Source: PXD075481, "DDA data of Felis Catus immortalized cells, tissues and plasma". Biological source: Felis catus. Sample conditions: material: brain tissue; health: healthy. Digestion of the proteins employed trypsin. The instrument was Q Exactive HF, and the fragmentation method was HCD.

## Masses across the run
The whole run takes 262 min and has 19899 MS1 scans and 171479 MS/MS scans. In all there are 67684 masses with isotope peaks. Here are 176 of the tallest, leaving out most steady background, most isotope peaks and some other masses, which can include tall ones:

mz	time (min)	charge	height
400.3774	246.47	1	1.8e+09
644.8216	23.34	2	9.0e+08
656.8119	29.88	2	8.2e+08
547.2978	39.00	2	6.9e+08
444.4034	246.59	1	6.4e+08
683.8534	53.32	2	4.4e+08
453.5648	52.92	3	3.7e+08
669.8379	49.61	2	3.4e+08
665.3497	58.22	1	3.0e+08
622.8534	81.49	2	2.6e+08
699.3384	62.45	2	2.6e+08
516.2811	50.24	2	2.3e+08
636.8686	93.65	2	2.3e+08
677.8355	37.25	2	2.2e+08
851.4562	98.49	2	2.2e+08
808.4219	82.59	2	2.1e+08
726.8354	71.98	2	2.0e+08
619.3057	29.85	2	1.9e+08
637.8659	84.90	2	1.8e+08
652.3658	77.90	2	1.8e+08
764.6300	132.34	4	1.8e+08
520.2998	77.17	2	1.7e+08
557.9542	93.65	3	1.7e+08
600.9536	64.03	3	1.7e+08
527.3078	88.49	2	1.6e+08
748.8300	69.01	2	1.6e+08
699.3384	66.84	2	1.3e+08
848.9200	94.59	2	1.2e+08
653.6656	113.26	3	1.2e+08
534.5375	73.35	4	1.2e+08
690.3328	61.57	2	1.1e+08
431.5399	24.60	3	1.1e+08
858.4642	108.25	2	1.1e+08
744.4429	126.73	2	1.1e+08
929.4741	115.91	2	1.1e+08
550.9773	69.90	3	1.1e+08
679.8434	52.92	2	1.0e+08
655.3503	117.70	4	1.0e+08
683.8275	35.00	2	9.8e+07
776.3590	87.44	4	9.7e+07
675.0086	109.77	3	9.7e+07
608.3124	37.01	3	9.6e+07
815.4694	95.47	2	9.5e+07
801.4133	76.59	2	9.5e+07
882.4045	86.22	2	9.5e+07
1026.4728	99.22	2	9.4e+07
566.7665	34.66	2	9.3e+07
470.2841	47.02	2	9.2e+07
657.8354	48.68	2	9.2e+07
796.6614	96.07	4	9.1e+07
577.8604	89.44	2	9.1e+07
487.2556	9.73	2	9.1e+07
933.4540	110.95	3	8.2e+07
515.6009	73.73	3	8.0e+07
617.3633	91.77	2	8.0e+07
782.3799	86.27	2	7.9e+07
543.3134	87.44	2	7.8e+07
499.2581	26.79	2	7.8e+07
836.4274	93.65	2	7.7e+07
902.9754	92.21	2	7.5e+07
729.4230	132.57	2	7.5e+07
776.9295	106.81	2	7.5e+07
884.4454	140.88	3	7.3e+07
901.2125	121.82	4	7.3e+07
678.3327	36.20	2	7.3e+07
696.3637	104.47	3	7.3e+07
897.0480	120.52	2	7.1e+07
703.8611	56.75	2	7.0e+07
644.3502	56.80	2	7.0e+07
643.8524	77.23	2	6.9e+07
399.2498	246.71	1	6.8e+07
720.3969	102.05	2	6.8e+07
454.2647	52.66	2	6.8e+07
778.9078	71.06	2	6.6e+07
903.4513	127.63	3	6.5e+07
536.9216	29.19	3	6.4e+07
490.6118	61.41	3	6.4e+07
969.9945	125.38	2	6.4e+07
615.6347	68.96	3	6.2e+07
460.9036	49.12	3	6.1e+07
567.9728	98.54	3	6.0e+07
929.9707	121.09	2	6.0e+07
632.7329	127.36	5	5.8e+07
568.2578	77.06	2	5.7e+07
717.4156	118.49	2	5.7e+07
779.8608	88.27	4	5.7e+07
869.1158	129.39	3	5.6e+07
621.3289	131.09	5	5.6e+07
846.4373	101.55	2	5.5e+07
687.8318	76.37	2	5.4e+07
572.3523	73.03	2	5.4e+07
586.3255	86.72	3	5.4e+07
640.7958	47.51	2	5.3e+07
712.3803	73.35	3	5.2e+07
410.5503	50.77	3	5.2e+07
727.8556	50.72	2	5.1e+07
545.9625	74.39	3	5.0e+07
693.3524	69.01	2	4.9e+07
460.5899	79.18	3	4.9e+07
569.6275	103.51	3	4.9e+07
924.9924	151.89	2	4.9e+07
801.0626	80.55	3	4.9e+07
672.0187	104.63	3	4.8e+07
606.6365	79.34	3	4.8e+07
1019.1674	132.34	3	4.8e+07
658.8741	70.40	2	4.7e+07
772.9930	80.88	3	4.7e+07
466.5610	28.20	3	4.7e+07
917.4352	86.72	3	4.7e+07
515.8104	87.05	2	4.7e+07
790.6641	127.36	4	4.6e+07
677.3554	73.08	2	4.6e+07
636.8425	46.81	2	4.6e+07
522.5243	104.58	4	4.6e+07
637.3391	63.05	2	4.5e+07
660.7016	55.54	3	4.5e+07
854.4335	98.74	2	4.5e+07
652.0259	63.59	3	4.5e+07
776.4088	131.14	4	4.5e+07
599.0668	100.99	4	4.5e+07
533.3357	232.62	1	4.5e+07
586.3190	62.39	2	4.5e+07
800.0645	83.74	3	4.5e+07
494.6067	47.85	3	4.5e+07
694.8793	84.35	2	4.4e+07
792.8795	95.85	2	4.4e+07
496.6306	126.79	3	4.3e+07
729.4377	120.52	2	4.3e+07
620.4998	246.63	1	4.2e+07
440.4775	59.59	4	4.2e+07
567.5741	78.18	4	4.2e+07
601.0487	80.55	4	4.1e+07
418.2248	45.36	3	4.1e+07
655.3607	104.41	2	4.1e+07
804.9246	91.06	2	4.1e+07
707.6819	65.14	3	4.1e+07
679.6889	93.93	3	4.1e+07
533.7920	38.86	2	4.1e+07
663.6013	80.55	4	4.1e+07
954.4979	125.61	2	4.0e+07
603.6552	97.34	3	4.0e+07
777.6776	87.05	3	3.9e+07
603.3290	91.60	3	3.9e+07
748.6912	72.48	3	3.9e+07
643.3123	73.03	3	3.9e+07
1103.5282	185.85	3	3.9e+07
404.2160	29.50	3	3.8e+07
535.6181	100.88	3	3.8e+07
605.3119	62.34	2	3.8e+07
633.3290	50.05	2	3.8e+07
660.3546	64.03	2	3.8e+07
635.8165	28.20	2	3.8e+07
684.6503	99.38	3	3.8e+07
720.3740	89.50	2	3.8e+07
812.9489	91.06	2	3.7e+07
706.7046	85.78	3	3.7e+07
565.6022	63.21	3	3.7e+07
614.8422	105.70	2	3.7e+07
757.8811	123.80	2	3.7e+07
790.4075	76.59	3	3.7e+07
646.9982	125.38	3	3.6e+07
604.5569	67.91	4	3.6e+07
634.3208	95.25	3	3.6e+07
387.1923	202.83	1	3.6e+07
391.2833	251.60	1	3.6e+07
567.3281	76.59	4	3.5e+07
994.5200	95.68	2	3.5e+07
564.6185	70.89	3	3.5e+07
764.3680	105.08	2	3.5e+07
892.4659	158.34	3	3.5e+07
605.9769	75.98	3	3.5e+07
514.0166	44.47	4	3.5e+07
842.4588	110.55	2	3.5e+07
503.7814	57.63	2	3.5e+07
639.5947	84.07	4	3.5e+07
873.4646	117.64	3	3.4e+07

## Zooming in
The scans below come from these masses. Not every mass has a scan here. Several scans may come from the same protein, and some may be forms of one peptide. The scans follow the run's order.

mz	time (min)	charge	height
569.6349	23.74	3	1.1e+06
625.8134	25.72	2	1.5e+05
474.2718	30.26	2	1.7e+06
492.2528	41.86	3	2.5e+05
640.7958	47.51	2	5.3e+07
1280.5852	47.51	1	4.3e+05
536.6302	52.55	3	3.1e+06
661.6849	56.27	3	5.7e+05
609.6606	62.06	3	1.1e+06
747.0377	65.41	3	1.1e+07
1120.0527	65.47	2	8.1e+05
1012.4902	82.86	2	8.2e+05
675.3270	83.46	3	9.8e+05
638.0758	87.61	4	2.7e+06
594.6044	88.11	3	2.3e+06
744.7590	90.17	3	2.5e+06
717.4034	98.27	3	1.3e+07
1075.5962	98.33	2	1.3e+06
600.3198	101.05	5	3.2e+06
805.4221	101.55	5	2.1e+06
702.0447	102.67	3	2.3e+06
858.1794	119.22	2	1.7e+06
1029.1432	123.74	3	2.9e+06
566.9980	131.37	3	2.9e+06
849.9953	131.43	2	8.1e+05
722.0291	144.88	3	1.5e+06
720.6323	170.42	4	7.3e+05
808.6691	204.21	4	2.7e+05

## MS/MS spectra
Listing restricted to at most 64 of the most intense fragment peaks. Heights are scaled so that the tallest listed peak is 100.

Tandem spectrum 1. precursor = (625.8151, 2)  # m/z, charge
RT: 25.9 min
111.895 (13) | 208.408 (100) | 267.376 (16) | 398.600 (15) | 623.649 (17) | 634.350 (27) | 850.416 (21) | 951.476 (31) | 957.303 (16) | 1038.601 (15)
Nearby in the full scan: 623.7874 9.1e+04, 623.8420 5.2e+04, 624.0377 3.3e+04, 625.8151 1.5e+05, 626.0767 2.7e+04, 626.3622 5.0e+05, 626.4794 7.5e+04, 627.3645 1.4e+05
Candidates:
1) IDATSESTLASR - 90%
Protein: Protein disulfide-isomerase (PDIA4, A0ABI8A4T8)
Peak assignments: 951.476 (y(9)+), 634.350 (y(6)+), 850.416 (y(8)+)

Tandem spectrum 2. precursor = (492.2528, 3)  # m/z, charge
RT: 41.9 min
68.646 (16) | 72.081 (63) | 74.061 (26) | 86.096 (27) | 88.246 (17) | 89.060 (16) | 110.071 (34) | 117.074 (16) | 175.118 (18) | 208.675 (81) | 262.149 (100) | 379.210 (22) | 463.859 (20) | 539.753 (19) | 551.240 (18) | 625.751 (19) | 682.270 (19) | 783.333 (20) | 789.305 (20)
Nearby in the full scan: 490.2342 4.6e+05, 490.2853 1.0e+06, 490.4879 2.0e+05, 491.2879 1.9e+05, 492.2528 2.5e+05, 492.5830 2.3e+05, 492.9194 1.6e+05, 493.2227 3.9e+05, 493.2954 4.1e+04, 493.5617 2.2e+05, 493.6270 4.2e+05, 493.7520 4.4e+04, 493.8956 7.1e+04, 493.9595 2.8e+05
Candidates:
1) HQLITVTMSSDSR - 99%
Protein: Dihydrolipoamide acetyltransferase component of pyruvate dehydrogenase complex (PDHX, A0ABI7YLK9)
Peak assignments: 262.149 (y(2)+), 72.081 (imm. V), 110.071 (imm. H), 86.096 (imm. L/I), 74.061 (imm. T), 379.210 (b(3)+), 783.333 (y(7)+), 539.753 (y(10)-H2O++), 682.270 (y(6)+), 551.240 (y(5)+), 175.118 (y(1)+)

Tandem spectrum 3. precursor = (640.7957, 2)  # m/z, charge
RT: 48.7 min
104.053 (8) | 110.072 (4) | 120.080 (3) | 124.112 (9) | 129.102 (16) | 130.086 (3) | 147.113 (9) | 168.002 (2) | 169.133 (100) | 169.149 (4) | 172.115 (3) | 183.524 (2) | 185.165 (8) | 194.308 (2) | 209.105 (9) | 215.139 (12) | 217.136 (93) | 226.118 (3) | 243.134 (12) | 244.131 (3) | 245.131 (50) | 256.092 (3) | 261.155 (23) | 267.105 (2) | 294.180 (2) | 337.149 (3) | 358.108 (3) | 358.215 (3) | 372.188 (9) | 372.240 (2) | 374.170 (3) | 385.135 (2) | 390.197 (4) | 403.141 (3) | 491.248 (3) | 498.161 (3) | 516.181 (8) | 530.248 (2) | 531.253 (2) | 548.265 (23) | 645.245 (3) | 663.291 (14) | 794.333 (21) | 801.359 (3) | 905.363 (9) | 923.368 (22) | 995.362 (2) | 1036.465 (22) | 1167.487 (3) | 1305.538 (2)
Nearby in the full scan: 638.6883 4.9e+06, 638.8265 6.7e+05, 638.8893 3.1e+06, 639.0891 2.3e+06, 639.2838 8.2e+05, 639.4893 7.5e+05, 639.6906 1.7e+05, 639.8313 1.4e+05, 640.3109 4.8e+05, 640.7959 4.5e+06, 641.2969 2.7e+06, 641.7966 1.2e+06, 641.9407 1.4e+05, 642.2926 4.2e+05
Candidates:
1) LMIEMDGTENK - 99%
Protein: phosphopyruvate hydratase (ENO1, A0ABI8AHC4)
Peak assignments: 217.136 (a(2)+), 245.131 (b(2)+), 261.155 (y(2)+), 548.265 (y(5)+), 1036.465 (y(9)+), 923.368 (y(8)+), 794.333 (y(7)+), 129.102 (y(1)-H2O+), 663.291 (y(6)+), 243.134 (internal IE), 215.139 (internal IE-CO), 372.188 (y(3)-H2O+), 147.113 (y(1)+), 905.363 (y(8)-H2O+), 104.053 (imm. M), 390.197 (y(3)+), 130.086 (y(1)-NH3+), 1167.487 (y(10)+), 491.248 (y(4)+), 358.215 (b(3)+), 244.131 (y(2)-NH3+)

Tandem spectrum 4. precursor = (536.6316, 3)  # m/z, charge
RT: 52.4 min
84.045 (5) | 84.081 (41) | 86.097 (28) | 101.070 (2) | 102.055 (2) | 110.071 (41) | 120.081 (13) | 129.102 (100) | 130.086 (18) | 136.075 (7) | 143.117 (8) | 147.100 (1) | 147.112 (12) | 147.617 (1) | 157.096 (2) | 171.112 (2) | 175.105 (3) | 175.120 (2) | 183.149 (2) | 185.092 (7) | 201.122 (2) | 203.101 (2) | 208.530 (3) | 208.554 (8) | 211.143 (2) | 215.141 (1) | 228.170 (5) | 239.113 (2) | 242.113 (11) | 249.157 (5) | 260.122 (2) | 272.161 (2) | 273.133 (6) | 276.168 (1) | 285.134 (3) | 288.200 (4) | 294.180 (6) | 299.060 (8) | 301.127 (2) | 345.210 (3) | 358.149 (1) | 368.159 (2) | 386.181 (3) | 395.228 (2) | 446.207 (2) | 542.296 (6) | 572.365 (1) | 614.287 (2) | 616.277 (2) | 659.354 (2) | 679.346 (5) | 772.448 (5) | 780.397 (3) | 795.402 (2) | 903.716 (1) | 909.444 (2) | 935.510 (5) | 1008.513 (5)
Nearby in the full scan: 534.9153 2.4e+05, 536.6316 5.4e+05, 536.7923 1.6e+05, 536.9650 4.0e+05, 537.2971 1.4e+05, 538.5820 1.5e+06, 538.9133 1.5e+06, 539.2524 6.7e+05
Candidates:
1) VKTTGIVETHFTFK - 99%
Protein: Guanine nucleotide-binding protein G(o) subunit alpha (GNAO1, A0ABI7W0X8)
Peak assignments: 129.102 (y(1)-H2O+), 84.081 (imm. K-NH3), 110.071 (imm. H), 86.097 (imm. L/I), 130.086 (y(1)-NH3+), 120.081 (imm. F), 147.112 (y(1)+), 242.113 (internal TTG-H2O), 542.296 (y(4)+), 294.180 (y(2)+), 228.170 (b(2)+), 84.045 (imm. E-H2O), 679.346 (y(5)+), 1008.513 (y(8)+), 780.397 (y(6)+), 386.181 (internal THF), 909.444 (y(7)+), 395.228 (y(3)+), 102.055 (imm. E), 272.161 (internal TGI), 211.143 (b(2)-NH3+), 260.122 (internal TTG), 276.168 (y(2)-H2O+)

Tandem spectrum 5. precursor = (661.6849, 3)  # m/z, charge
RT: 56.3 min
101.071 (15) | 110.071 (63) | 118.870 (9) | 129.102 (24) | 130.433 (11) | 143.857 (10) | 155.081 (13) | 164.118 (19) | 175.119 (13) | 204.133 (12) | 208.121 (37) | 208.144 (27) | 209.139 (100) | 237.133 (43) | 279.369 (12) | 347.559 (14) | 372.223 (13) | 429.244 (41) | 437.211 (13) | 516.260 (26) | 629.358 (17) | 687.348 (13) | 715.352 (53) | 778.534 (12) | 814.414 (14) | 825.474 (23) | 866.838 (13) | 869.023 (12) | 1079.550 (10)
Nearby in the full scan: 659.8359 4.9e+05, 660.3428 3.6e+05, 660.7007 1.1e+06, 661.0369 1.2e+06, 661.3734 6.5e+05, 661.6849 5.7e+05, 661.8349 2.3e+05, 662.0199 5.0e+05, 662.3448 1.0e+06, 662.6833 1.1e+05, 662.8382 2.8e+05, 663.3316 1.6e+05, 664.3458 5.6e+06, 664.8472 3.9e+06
Candidates:
1) RMLDAQVQTDPVSIGPAGK - 90%
Protein: Brain enriched myelin associated protein 1 (BCAS1, A0ABI7WJK9)
Peak assignments: 715.352 (b(6)+), 429.244 (y(5)+), 516.260 (b(4)+), 129.102 (y(1)-H2O+), 825.474 (y(9)+), 629.358 (y(7)+), 101.071 (imm. Q), 814.414 (b(7)+), 372.223 (y(4)+), 204.133 (y(2)+)

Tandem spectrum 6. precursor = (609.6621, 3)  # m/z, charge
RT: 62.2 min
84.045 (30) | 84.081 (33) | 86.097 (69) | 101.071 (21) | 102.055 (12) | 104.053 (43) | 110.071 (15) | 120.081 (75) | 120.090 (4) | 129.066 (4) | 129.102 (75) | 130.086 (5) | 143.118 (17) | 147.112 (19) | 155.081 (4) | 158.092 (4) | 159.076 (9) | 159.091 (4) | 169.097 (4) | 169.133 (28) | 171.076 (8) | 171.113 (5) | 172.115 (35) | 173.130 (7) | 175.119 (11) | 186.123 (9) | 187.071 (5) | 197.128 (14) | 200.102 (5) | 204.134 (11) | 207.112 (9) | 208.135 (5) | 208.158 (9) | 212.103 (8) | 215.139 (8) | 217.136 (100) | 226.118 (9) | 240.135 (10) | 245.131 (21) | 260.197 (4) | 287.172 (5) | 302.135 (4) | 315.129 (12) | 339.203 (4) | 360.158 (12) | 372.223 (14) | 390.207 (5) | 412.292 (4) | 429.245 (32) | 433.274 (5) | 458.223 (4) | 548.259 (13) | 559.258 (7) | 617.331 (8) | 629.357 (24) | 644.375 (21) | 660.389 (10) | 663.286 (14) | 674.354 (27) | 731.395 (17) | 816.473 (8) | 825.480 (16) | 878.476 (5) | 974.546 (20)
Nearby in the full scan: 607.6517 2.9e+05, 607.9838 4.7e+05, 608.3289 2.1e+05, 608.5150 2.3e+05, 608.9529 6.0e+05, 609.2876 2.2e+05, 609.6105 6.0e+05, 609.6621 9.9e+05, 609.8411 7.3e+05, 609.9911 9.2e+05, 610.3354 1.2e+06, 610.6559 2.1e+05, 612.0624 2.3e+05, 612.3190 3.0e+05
Relative to scan 5, the neutral mass is about 156.07 Da lighter. The peaks in common include scan 5's y(2)+, y(4)+, y(5)+, y(7)+ and y(9)+.
Candidates:
1) MLDAQVQTDPVSIGPAGK - 90%
Protein: Brain enriched myelin associated protein 1 (BCAS1, A0ABI7WJK9)
Peak assignments: 217.136 (a(2)+), 129.102 (y(1)-H2O+), 86.097 (imm. L/I), 104.053 (imm. M), 84.081 (imm. K-NH3), 429.245 (y(5)+), 84.045 (imm. Q-NH3), 629.357 (y(7)+), 101.071 (imm. Q), 245.131 (b(2)+), 147.112 (y(1)+), 825.480 (y(9)+), 372.223 (y(4)+), 315.129 (internal DAQ), 360.158 (b(3)+), 204.134 (y(2)+), 186.123 (y(2)-H2O+), 226.118 (internal GPA), 559.258 (b(5)+), 130.086 (y(1)-NH3+), 339.203 (internal IGPA)

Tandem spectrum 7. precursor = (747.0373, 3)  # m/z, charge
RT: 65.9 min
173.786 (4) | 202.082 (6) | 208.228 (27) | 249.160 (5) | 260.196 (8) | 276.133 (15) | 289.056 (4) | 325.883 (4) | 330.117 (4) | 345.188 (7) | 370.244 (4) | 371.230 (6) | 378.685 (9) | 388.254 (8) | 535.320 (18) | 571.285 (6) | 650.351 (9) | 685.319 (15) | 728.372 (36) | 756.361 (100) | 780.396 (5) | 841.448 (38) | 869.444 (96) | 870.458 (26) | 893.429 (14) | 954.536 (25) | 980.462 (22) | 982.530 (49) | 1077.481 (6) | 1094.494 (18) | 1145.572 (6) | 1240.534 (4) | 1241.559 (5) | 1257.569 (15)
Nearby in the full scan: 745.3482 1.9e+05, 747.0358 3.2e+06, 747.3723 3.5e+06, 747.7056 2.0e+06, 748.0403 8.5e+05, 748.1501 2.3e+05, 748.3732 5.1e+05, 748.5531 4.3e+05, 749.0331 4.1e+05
Candidates:
1) TSRPENAIIYNSNEDFQIK - 99%
Protein: Transketolase (TKT, A0ABI7YVR3)
Peak assignments: 756.361 (b(7)+), 869.444 (b(8)+), 982.530 (b(9)+), 841.448 (a(8)+), 954.536 (a(9)+), 980.462 (y(8)+), 535.320 (y(4)+), 1094.494 (y(9)+), 1257.569 (y(10)+), 685.319 (b(6)+), 276.133 (internal FQ), 893.429 (y(7)+), 650.351 (y(5)+), 378.685 (b(7)++), 388.254 (y(3)+), 260.196 (y(2)+), 345.188 (b(3)+), 202.082 (internal NS), 1077.481 (y(9)-NH3+), 571.285 (b(5)+), 371.230 (y(3)-NH3+), 1240.534 (y(10)-NH3+), 370.244 (y(3)-H2O+)

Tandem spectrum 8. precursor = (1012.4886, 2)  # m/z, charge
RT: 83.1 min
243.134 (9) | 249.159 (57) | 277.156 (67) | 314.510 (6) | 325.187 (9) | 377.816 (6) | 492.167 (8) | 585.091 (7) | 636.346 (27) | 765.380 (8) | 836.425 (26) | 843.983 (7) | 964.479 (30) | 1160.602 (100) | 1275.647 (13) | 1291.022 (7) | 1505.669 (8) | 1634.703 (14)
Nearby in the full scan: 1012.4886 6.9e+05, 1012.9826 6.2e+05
Candidates:
1) LYLEDDDPVQAEAYINR - 99%
Protein: COP9 signalosome complex subunit 4 (COPS4, A0ABI7Y5P5)
Peak assignments: 1160.602 (y(10)+), 277.156 (b(2)+), 249.159 (a(2)+), 964.479 (y(8)+), 636.346 (y(5)+), 836.425 (y(7)+), 1634.703 (y(14)+), 1275.647 (y(11)+), 243.134 (internal LE), 325.187 (internal PVQ), 1505.669 (y(13)+), 765.380 (y(6)+)

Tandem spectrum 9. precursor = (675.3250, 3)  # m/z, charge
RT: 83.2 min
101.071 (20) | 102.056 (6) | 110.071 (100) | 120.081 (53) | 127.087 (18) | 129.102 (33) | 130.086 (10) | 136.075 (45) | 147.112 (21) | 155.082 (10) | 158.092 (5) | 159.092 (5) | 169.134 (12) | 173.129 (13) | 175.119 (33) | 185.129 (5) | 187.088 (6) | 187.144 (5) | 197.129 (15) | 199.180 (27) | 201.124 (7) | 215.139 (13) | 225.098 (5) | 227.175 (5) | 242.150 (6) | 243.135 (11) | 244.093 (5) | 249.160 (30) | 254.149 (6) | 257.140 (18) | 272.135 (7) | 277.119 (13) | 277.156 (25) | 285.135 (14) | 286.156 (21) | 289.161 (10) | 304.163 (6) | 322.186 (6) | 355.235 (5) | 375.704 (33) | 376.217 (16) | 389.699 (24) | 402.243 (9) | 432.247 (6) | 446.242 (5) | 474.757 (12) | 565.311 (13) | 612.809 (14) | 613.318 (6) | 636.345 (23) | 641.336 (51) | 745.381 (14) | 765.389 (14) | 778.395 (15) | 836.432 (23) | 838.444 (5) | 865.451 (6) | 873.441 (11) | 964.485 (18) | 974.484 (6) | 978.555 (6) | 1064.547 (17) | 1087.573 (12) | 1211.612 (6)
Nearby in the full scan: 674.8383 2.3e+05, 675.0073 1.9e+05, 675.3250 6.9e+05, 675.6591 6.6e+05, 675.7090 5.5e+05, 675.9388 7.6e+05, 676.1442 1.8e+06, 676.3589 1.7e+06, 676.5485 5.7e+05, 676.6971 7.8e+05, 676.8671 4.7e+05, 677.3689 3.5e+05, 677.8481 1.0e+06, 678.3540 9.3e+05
The same neutral mass as scan 8, at another charge and at about the same time. The peaks in common include scan 8's b(2)+, y(5)+, y(6)+, y(7)+ and y(8)+.
Candidates:
1) LYLEDDDPVQAEAYINR - 99%
Protein: COP9 signalosome complex subunit 4 (COPS4, A0ABI7Y5P5)
Peak assignments: 136.075 (imm. Y), 175.119 (y(1)+), 249.160 (a(2)+), 277.156 (b(2)+), 836.432 (y(7)+), 636.345 (y(5)+), 101.071 (imm. Q), 964.485 (y(8)+), 765.389 (y(6)+), 565.311 (y(4)+), 289.161 (y(2)+), 402.243 (y(3)+), 272.135 (y(2)-NH3+), 102.056 (imm. E), 158.092 (y(1)-NH3+)
Probable co-eluting peptide: IIGAVDQIQLTQAQLEER [z=3] - 227.175 (b(2)+), 304.163 (y(2)+), 355.235 (b(4)+), 745.381 (y(6)+), 873.441 (y(7)+), 974.484 (y(8)+), 1087.573 (y(9)+)

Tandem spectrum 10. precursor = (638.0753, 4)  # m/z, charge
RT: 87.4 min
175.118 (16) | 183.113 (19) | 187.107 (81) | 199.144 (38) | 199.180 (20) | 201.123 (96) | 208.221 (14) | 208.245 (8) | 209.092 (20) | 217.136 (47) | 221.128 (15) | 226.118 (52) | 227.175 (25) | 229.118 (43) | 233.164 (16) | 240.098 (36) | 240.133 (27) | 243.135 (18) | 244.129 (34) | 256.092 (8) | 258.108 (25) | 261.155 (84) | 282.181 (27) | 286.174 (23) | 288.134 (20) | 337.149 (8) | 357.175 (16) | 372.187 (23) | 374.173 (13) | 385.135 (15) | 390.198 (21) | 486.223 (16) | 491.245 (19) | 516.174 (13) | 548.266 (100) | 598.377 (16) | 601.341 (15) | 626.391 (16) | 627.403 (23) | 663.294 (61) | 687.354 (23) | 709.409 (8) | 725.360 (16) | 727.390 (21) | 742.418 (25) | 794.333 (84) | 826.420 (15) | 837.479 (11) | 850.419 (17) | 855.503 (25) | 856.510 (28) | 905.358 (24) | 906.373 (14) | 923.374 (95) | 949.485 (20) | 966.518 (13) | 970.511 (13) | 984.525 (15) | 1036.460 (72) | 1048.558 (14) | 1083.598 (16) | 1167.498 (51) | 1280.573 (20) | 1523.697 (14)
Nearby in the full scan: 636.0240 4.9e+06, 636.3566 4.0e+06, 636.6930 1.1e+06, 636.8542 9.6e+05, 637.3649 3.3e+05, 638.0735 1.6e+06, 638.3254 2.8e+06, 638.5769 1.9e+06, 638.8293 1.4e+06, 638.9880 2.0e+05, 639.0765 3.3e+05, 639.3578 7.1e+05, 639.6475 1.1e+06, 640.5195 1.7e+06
Relative to scan 3, this peptide measures about 1268.70 Da heavier. Recurring here: that scan's y(3)+, y(4)+, y(5)+, y(6)+, y(7)+, y(8)+, y(9)+ and y(10)+.
Candidates:
1) LSVVEQEKIDKLMIEMDGTENK - 99%
Protein: phosphopyruvate hydratase (ENO1, A0ABI8AHC4)
Peak assignments: 548.266 (y(5)+), 201.123 (b(2)+), 923.374 (y(8)+), 261.155 (y(2)+), 794.333 (y(7)+), 187.107 (internal SV), 1036.460 (y(9)+), 663.294 (y(6)+), 1167.498 (y(10)+), 229.118 (internal VE), 199.144 (internal VV), 240.098 (internal EQ-H2O), 244.129 (y(2)-NH3+), 282.181 (b(3)-H2O+), 258.108 (internal EQ), 905.358 (y(8)-H2O+), 372.187 (y(3)-H2O+), 286.174 (internal SVV), 390.198 (y(3)+), 1280.573 (y(11)+), 491.245 (y(4)+), 183.113 (b(2)-H2O+), 243.135 (internal IE), 357.175 (internal VEQ), 1523.697 (y(13)+), 374.173 (internal MIE)

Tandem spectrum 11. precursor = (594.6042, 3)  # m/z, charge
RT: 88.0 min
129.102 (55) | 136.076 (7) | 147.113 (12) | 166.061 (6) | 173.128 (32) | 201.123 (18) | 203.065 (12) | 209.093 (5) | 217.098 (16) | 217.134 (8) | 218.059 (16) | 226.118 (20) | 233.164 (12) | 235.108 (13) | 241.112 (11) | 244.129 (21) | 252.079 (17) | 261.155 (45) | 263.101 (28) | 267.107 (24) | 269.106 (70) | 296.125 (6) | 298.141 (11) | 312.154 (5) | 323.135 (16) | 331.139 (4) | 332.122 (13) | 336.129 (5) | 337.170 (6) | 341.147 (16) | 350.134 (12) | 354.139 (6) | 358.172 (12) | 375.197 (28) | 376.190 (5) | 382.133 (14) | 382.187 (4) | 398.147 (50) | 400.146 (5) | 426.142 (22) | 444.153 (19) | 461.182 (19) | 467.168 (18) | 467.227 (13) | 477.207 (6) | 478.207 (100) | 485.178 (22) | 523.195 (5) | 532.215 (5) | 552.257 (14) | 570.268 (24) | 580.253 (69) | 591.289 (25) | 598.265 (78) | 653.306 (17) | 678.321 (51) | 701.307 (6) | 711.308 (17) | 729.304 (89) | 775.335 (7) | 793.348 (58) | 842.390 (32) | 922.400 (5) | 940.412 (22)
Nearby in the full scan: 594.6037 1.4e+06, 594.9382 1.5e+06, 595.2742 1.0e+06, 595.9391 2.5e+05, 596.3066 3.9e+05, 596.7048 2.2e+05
Candidates:
1) MHESLMLFDSICNNK - 99%
Protein: Guanine nucleotide-binding protein G(o) subunit alpha (GNAO1, A0ABI7W0X8)
Peak assignments: 478.207 (y(4)+), 729.304 (b(6)+), 598.265 (b(5)+), 269.106 (b(2)+), 580.253 (b(5)-H2O+), 793.348 (y(7)+), 129.102 (y(1)-H2O+), 678.321 (y(6)+), 398.147 (b(3)+), 261.155 (y(2)+), 173.128 (internal SL-CO), 842.390 (b(7)+), 263.101 (internal FD), 375.197 (y(3)+), 591.289 (y(5)+), 267.107 (internal HE), 570.268 (a(5)+), 940.412 (y(8)+), 485.178 (b(4)+), 244.129 (y(2)-NH3+), 461.182 (y(4)-NH3+), 201.123 (internal SL), 467.168 (b(4)-H2O+), 217.098 (internal IC), 218.059 (internal CN), 332.122 (internal FDS-H2O), 235.108 (internal FD-CO), 467.227 (internal HESL), 203.065 (internal DS), 147.113 (y(1)+), 350.134 (internal FDS), 358.172 (y(3)-NH3+), 241.112 (a(2)+), 775.335 (y(7)-H2O+), 354.139 (internal HES), 701.307 (a(6)+), 922.400 (y(8)-H2O+), 336.129 (internal HES-H2O), 331.139 (internal ICN)

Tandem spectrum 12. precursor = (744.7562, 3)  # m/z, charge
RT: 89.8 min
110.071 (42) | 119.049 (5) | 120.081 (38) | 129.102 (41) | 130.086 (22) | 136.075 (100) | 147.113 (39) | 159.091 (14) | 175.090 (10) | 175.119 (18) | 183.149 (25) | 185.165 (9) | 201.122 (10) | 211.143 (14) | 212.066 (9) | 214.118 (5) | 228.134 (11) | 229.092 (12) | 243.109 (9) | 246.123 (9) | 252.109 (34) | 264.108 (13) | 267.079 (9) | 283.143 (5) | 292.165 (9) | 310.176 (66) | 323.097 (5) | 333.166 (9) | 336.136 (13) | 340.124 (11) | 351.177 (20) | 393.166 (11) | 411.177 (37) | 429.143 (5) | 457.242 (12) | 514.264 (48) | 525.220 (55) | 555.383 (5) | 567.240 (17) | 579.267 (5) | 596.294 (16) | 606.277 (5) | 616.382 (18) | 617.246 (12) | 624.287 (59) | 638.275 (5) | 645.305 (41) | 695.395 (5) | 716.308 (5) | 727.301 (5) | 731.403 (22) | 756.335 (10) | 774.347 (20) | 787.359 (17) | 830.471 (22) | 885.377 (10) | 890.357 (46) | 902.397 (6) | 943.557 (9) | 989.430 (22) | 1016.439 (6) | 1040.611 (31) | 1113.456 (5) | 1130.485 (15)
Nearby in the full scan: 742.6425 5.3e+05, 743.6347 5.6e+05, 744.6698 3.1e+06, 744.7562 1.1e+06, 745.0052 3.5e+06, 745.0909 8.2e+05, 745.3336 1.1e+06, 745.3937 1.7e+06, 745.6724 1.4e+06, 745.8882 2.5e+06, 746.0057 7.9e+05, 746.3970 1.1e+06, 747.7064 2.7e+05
Candidates:
1) KILVTPPQEDAPLVDITNIR - 90%
Protein: Transketolase (TKT, A0ABI7YVR3)
Peak assignments: 1040.611 (y(9)+), 731.403 (y(6)+), 830.471 (y(7)+), 616.382 (y(5)+), 175.119 (y(1)+), 943.557 (y(8)+), 555.383 (b(5)+)

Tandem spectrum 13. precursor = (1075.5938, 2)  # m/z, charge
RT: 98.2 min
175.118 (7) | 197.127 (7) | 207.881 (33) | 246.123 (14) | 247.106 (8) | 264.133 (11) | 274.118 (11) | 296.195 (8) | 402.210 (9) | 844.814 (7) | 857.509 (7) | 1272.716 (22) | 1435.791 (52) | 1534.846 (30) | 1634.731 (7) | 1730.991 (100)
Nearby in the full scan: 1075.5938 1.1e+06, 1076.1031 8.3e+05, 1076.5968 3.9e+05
Candidates:
1) QYKPVVYSNTIQSLAAIVR - 90%
Protein: Guanine nucleotide-binding protein G(o) subunit alpha (GNAO1, A0ABI7W0X8)
Peak assignments: 1730.991 (y(16)+), 1435.791 (y(13)+), 1534.846 (y(14)+), 1272.716 (y(12)+), 274.118 (b(2)-H2O+), 264.133 (a(2)+), 402.210 (b(3)-H2O+), 296.195 (internal PVV), 197.127 (internal PV), 857.509 (y(8)+), 175.118 (y(1)+)

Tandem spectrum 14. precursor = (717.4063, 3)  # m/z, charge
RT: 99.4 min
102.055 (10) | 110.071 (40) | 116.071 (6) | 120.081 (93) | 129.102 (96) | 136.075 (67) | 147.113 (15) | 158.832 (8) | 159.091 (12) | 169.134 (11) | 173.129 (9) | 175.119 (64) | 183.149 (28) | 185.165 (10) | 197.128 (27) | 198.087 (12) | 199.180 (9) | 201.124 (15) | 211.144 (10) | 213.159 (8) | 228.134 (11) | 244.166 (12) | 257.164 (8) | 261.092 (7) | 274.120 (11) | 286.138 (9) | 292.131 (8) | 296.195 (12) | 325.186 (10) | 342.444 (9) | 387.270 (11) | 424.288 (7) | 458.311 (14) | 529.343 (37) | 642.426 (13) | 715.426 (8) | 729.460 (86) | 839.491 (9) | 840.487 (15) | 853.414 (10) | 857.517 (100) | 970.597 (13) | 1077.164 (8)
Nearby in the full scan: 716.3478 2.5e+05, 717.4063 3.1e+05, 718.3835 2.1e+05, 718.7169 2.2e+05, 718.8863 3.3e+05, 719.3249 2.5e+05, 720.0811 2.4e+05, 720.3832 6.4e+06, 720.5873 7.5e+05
Candidates:
1) QYKPVVYSNTIQSLAAIVR - 99%
Protein: Guanine nucleotide-binding protein G(o) subunit alpha (GNAO1, A0ABI7W0X8)
Peak assignments: 857.517 (y(8)+), 729.460 (y(7)+), 136.075 (imm. Y), 175.119 (y(1)+), 529.343 (y(5)+), 197.128 (internal PV), 201.124 (internal SL), 840.487 (y(8)-NH3+), 458.311 (y(4)+), 642.426 (y(6)+), 970.597 (y(9)+), 296.195 (internal PVV), 274.120 (b(2)-H2O+), 169.134 (internal PV-CO), 387.270 (y(3)+), 185.165 (internal IV-CO), 173.129 (internal SL-CO), 213.159 (internal IV), 292.131 (b(2)+), 257.164 (y(2)-NH3+), 424.288 (internal KPVV)

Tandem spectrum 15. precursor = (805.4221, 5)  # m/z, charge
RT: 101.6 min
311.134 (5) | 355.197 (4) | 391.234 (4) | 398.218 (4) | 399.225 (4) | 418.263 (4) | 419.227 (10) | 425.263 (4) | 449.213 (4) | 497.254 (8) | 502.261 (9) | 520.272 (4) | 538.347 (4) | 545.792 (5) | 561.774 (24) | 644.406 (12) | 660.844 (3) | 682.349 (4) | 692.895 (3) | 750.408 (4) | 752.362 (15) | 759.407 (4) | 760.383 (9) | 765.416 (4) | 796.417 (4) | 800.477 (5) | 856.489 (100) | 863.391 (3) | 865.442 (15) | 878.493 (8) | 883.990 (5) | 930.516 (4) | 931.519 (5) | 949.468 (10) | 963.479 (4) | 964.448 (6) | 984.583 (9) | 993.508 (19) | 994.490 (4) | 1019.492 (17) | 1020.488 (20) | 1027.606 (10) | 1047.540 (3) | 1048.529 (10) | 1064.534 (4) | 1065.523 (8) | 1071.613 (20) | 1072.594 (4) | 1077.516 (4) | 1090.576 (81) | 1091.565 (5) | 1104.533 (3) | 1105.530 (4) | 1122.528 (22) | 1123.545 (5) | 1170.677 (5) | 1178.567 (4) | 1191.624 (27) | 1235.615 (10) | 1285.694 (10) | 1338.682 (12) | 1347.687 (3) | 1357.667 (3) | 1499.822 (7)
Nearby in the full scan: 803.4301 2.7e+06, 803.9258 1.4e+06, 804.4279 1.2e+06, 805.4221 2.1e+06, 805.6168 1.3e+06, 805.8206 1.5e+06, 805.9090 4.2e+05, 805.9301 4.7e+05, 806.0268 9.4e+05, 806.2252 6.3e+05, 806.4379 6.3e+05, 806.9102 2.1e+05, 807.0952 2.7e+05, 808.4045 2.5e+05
Candidates:
1) KLHDEEIQELQAQIQDQHVQIDVDVSKPDLTAALR - 90%
Protein: Vimentin (VIM, A0ABI7YXG4)
Peak assignments: 856.489 (y(8)+), 561.774 (b(9)++), 1122.528 (b(9)+), 1071.613 (y(10)+), 993.508 (b(8)+), 752.362 (b(6)+), 865.442 (b(7)+), 644.406 (y(6)+), 1285.694 (y(12)+), 1235.615 (b(10)+), 984.583 (y(9)+), 497.254 (b(8)++), 1499.822 (y(14)+), 1170.677 (y(11)+), 682.349 (b(11)++), 1105.530 (b(9)-NH3+), 750.408 (y(14)++), 1104.533 (b(9)-H2O+), 692.895 (y(13)++)

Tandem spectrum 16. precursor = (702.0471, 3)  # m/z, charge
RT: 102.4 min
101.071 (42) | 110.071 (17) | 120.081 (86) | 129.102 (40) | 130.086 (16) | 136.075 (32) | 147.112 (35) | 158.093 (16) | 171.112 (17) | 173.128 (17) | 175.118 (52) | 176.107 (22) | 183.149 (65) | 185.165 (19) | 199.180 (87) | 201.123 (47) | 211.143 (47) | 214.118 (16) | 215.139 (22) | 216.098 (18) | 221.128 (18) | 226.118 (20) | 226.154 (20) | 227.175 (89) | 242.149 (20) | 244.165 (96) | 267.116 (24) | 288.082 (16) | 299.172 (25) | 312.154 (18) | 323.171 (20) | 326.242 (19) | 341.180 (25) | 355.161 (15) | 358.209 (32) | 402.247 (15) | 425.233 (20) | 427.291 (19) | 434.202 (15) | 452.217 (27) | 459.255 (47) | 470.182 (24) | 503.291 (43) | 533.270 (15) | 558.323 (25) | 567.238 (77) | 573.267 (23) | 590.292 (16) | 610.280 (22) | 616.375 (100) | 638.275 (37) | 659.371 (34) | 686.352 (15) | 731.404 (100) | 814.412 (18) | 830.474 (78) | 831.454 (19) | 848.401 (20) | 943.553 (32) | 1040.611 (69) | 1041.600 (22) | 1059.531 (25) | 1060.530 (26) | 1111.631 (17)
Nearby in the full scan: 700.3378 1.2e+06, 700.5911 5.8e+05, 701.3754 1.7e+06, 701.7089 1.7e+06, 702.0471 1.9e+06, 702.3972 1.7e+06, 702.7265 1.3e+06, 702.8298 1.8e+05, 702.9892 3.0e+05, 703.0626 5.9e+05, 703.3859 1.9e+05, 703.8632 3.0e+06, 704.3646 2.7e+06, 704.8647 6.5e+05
Compared with scan 12, this peptide measures about 128.13 Da lighter. Recurring here: that scan's y(1)+, y(5)+, y(6)+, y(7)+, y(8)+ and y(9)+.
Candidates:
1) ILVTPPQEDAPLVDITNIR - 90%
Protein: Transketolase (TKT, A0ABI7YVR3)
Peak assignments: 731.404 (y(6)+), 616.375 (y(5)+), 227.175 (b(2)+), 199.180 (a(2)+), 830.474 (y(7)+), 567.238 (internal PPQED), 1040.611 (y(9)+), 175.118 (y(1)+), 503.291 (y(4)+), 101.071 (imm. Q), 638.275 (internal PPQEDA), 943.553 (y(8)+), 323.171 (internal PPQ), 427.291 (b(4)+), 326.242 (b(3)+), 1111.631 (y(10)+), 158.093 (y(1)-NH3+), 402.247 (y(3)+), 355.161 (internal PQE)
Probable co-eluting peptide: FTANVGIQIVGDDLTVTNPK [z=3] - 147.112 (y(1)+), 244.165 (y(2)+), 358.209 (y(3)+), 434.202 (b(4)+), 459.255 (y(4)+), 533.270 (b(5)+), 558.323 (y(5)+), 590.292 (b(6)+), 659.371 (y(6)+), 1059.531 (y(10)+)

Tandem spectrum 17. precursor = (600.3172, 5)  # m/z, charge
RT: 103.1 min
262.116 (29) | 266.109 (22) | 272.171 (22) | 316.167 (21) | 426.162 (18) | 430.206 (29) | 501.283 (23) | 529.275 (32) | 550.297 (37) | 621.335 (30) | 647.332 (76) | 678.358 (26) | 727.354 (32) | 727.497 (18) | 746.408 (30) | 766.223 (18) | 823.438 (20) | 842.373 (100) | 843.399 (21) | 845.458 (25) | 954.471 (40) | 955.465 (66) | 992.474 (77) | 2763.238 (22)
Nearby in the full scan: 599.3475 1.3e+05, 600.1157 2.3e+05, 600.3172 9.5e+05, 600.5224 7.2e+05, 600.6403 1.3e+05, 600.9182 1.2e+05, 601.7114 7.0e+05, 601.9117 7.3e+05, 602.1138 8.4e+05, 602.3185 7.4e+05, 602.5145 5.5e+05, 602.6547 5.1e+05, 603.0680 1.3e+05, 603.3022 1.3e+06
Candidates:
1) HIADLAGNAEVILPVPAFNVIN[+0.9840]GGSHAGNK isolated at M+1 - 60%
2) other - 40%
Protein: phosphopyruvate hydratase (ENO1, A0ABI8AHC4), if the peptide is right
Peak assignments: 842.373 (y(9)+), 992.474 (b(10)+), 955.465 (y(10)+), 550.297 (b(5)+), 529.275 (internal PAFNV), 727.354 (y(8)+), 621.335 (b(6)+), 430.206 (internal PAFN), 262.116 (internal FN), 678.358 (b(7)+), 316.167 (internal PAF)

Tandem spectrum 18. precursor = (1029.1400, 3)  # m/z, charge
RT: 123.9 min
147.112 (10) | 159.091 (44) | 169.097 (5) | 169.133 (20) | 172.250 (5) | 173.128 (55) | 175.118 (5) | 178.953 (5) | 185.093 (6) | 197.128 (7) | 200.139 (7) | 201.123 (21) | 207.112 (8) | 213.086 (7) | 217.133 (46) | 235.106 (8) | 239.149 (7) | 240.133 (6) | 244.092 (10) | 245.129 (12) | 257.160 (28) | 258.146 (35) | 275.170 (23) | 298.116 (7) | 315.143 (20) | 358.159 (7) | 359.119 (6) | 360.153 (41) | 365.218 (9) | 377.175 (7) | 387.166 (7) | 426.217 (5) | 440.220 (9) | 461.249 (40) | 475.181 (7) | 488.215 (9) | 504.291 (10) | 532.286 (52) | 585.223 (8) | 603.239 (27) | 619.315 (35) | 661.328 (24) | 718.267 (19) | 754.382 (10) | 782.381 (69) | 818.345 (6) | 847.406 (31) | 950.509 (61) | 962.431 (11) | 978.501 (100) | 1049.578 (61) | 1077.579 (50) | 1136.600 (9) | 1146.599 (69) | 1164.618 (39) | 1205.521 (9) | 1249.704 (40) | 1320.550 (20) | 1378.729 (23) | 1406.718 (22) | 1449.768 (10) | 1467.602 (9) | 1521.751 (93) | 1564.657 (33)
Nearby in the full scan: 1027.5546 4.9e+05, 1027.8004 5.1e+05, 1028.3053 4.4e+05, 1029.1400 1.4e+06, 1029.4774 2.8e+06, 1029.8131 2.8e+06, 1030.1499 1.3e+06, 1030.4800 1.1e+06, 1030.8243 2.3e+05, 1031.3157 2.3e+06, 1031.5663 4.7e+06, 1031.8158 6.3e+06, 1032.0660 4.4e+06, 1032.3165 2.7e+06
Candidates:
1) SFIRDYPVVSIEDPFDQDDWEAWQK - 99%
Protein: phosphopyruvate hydratase (ENO1, A0ABI8AHC4)
Peak assignments: 978.501 (b(8)+), 1521.751 (b(13)+), 782.381 (b(6)+), 1146.599 (b(10)-H2O+), 1049.578 (a(9)+), 950.509 (a(8)+), 173.128 (internal SI-CO), 532.286 (y(4)+), 1077.579 (b(9)+), 217.133 (internal PF-CO), 159.091 (imm. W), 360.153 (internal DPF), 461.249 (y(3)+), 258.146 (y(2)-NH3+), 619.315 (b(5)+), 1564.657 (y(12)+), 847.406 (y(6)+), 257.160 (y(2)-H2O+), 603.239 (internal PFDQD), 661.328 (y(5)+), 275.170 (y(2)+), 1378.729 (a(12)+), 1406.718 (b(12)+), 201.123 (internal SI), 1320.550 (y(10)+), 169.133 (internal PV-CO), 315.143 (internal WQ), 718.267 (internal PFDQDD), 245.129 (internal PF), 962.431 (y(7)+), 754.382 (a(6)+), 147.112 (y(1)+), 504.291 (b(4)+), 244.092 (internal DQ), 1467.602 (y(11)+), 488.215 (internal PFDQ), 440.220 (b(7)++), 1205.521 (y(9)+), 207.112 (a(2)+), 235.106 (b(2)+), 387.166 (internal WEA), 197.128 (internal PV), 475.181 (internal DPFD), 213.086 (internal DP), 358.159 (internal IED), 185.093 (internal DP-CO), 359.119 (internal DQD)

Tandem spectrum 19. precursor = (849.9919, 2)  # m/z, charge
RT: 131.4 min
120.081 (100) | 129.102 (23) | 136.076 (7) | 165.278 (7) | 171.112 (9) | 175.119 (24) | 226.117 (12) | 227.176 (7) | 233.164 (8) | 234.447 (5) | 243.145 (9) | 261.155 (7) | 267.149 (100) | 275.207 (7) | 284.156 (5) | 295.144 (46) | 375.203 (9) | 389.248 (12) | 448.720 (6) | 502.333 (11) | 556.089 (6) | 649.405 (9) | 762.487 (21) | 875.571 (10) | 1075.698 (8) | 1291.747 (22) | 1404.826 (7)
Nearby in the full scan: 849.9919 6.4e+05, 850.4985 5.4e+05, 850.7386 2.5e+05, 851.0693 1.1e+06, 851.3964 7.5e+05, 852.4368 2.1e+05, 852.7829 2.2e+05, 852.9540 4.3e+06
Candidates:
1) FFIDTSIILFLNKK - 99%
Protein: Guanine nucleotide-binding protein G(o) subunit alpha (GNAO1, A0ABI7W0X8)
Peak assignments: 267.149 (a(2)+), 120.081 (imm. F), 295.144 (b(2)+), 129.102 (y(1)-H2O+), 1291.747 (y(11)+), 762.487 (y(6)+), 389.248 (y(3)+), 502.333 (y(4)+), 875.571 (y(7)+), 243.145 (internal NK), 649.405 (y(5)+), 375.203 (internal FLN), 1075.698 (y(9)+), 227.176 (internal II), 1404.826 (y(12)+), 275.207 (y(2)+)

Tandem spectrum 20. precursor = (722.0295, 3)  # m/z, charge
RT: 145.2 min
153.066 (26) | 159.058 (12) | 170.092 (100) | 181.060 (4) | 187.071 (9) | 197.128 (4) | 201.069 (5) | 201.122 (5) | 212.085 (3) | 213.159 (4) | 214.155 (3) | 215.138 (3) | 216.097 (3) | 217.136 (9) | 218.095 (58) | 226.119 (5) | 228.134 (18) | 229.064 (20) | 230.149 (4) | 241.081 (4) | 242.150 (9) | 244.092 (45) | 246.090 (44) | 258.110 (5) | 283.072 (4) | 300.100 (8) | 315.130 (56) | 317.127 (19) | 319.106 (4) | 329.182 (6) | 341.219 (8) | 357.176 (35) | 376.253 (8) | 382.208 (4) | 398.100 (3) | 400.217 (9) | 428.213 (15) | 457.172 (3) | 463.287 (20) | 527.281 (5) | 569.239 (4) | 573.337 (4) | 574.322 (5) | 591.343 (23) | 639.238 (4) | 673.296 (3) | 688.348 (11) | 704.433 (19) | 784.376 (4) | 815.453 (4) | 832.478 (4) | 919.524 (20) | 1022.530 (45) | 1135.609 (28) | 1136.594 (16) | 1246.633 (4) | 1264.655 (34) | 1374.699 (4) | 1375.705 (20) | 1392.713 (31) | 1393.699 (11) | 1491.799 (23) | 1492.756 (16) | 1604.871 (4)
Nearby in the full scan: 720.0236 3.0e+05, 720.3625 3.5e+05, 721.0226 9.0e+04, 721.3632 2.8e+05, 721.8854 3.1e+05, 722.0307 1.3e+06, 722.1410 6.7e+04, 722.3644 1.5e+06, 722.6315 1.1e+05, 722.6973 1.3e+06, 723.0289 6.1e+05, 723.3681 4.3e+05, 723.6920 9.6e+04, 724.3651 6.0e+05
Candidates:
1) NMADQIVQEICSQIQSTKK - 99%
Protein: Transketolase (TKT, A0ABI7YVR3)
Peak assignments: 218.095 (a(2)+), 315.130 (internal ADQ), 1022.530 (y(9)+), 244.092 (internal DQ), 246.090 (b(2)+), 357.176 (internal DQI), 1264.655 (y(11)+), 1392.713 (y(12)+), 1135.609 (y(10)+), 591.343 (y(5)+), 1491.799 (y(13)+), 1375.705 (y(12)-NH3+), 463.287 (y(4)+), 229.064 (b(2)-NH3+), 919.524 (y(8)+), 317.127 (b(3)+), 704.433 (y(6)+), 228.134 (internal VQ), 428.213 (internal ADQI), 688.348 (y(12)-NH3++), 187.071 (internal AD), 242.150 (internal QI), 300.100 (b(3)-NH3+), 376.253 (y(3)+), 341.219 (internal QIV), 329.182 (internal SQI), 574.322 (y(5)-NH3+), 258.110 (internal QE), 573.337 (y(5)-H2O+), 832.478 (y(7)+), 1246.633 (y(11)-H2O+), 1604.871 (y(14)+), 319.106 (internal CSQ), 230.149 (internal TK), 1374.699 (y(12)-H2O+), 213.159 (internal IV), 815.453 (y(7)-NH3+), 214.155 (internal QI-CO), 216.097 (internal SQ), 673.296 (b(6)+)

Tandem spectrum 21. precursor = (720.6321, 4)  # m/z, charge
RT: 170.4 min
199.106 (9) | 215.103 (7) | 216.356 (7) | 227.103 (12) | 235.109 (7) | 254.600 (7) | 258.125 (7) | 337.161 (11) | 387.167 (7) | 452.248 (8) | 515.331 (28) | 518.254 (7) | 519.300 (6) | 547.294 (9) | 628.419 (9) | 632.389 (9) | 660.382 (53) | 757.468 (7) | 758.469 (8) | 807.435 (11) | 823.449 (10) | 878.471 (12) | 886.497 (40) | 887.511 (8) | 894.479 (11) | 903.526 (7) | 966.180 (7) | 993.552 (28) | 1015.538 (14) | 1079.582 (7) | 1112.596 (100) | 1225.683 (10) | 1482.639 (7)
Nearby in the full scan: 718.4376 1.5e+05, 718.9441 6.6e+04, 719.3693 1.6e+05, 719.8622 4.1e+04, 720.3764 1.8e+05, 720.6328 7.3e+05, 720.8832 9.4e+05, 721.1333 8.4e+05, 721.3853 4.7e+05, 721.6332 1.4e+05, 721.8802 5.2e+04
Candidates:
1) GHAAPILYAVWAEAGFLPEEELLNLR - 99%
Protein: Transketolase (TKT, A0ABI7YVR3)
Peak assignments: 1112.596 (y(9)+), 660.382 (b(7)+), 886.497 (y(7)+), 993.552 (b(10)+), 515.331 (y(4)+), 1015.538 (y(8)+), 227.103 (internal PE), 337.161 (b(4)+), 894.479 (b(9)+), 823.449 (b(8)+), 1225.683 (y(10)+), 632.389 (a(7)+), 199.106 (internal PE-CO), 547.294 (b(6)+), 628.419 (y(5)+), 235.109 (internal YA), 258.125 (internal WA), 387.167 (internal WAE), 757.468 (y(6)+)

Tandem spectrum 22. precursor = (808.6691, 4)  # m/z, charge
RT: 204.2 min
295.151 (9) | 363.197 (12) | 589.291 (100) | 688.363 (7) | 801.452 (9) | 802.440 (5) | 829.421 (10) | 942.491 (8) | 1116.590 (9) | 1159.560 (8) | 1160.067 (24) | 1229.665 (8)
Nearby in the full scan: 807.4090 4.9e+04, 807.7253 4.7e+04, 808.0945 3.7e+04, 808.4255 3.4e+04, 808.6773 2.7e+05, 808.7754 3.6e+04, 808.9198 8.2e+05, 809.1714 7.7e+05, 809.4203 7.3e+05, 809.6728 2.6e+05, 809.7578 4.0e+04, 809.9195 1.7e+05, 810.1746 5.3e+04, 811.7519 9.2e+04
Candidates:
1) IPDRPYSLFEGMAGAIHFLSDILVPETSR - 90%
Protein: LanC like 2 (LANCL2, A0ABI7XKE2)
Peak assignments: 589.291 (y(5)+), 363.197 (y(3)+), 829.421 (b(7)+), 1116.590 (y(10)+), 801.452 (y(7)+), 295.151 (y(5)++), 1159.560 (b(21)++), 1229.665 (y(11)+), 942.491 (b(8)+), 688.363 (y(6)+)

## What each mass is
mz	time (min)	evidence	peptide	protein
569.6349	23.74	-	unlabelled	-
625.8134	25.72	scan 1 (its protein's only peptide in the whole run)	IDATSESTLASR	PDIA4 (rests on one peptide)
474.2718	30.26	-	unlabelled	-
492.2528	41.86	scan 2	HQLITVTMSSDSR	PDHX
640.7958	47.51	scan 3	LMIEMDGTENK	ENO1
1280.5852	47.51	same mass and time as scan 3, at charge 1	LMIEMDGTENK	ENO1
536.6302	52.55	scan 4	VKTTGIVETHFTFK	GNAO1
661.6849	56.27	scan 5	RMLDAQVQTDPVSIGPAGK	BCAS1
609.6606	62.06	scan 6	MLDAQVQTDPVSIGPAGK	BCAS1
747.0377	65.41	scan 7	TSRPENAIIYNSNEDFQIK	TKT
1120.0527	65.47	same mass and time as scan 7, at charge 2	TSRPENAIIYNSNEDFQIK	TKT
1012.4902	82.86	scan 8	LYLEDDDPVQAEAYINR	COPS4
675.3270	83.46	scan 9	LYLEDDDPVQAEAYINR	COPS4
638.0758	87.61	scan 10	LSVVEQEKIDKLMIEMDGTENK	ENO1
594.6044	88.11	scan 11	MHESLMLFDSICNNK	GNAO1
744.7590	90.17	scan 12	KILVTPPQEDAPLVDITNIR	TKT
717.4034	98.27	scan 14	QYKPVVYSNTIQSLAAIVR	GNAO1
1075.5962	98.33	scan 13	QYKPVVYSNTIQSLAAIVR	GNAO1
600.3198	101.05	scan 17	HIADLAGNAEVILPVPAFNVIN[+0.9840]GGSHAGNK isolated at M+1 (uncertain)	ENO1, if the peptide is right
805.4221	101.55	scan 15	KLHDEEIQELQAQIQDQHVQIDVDVSKPDLTAALR	VIM
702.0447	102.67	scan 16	ILVTPPQEDAPLVDITNIR	TKT
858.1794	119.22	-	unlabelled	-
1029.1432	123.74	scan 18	SFIRDYPVVSIEDPFDQDDWEAWQK	ENO1
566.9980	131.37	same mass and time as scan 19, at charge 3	FFIDTSIILFLNKK	GNAO1
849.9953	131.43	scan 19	FFIDTSIILFLNKK	GNAO1
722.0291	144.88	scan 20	NMADQIVQEICSQIQSTKK	TKT
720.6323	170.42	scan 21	GHAAPILYAVWAEAGFLPEEELLNLR	TKT
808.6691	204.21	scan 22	IPDRPYSLFEGMAGAIHFLSDILVPETSR	LANCL2

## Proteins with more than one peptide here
- Scans 3, 10 and 18: 3 peptides of phosphopyruvate hydratase (ENO1, A0ABI8AHC4). These scans cover residues 82-103 and 282-306 of its 438 residues. Scan 17 may belong here too.
- Scans 4, 11, 13, 14 and 19: 4 peptides of Guanine nucleotide-binding protein G(o) subunit alpha (GNAO1, A0ABI7W0X8). These scans cover residues 68-86, 180-193 and 244-272 of its 354 residues.
- Scans 5 and 6: 2 peptides of Brain enriched myelin associated protein 1 (BCAS1, A0ABI7WJK9). These scans cover residues 554-572 of its 574 residues.
- Scans 7, 12, 16, 20 and 21: 5 peptides of Transketolase (TKT, A0ABI7YVR3). These scans cover residues 76-101, 328-365 and 535-553 of its 686 residues.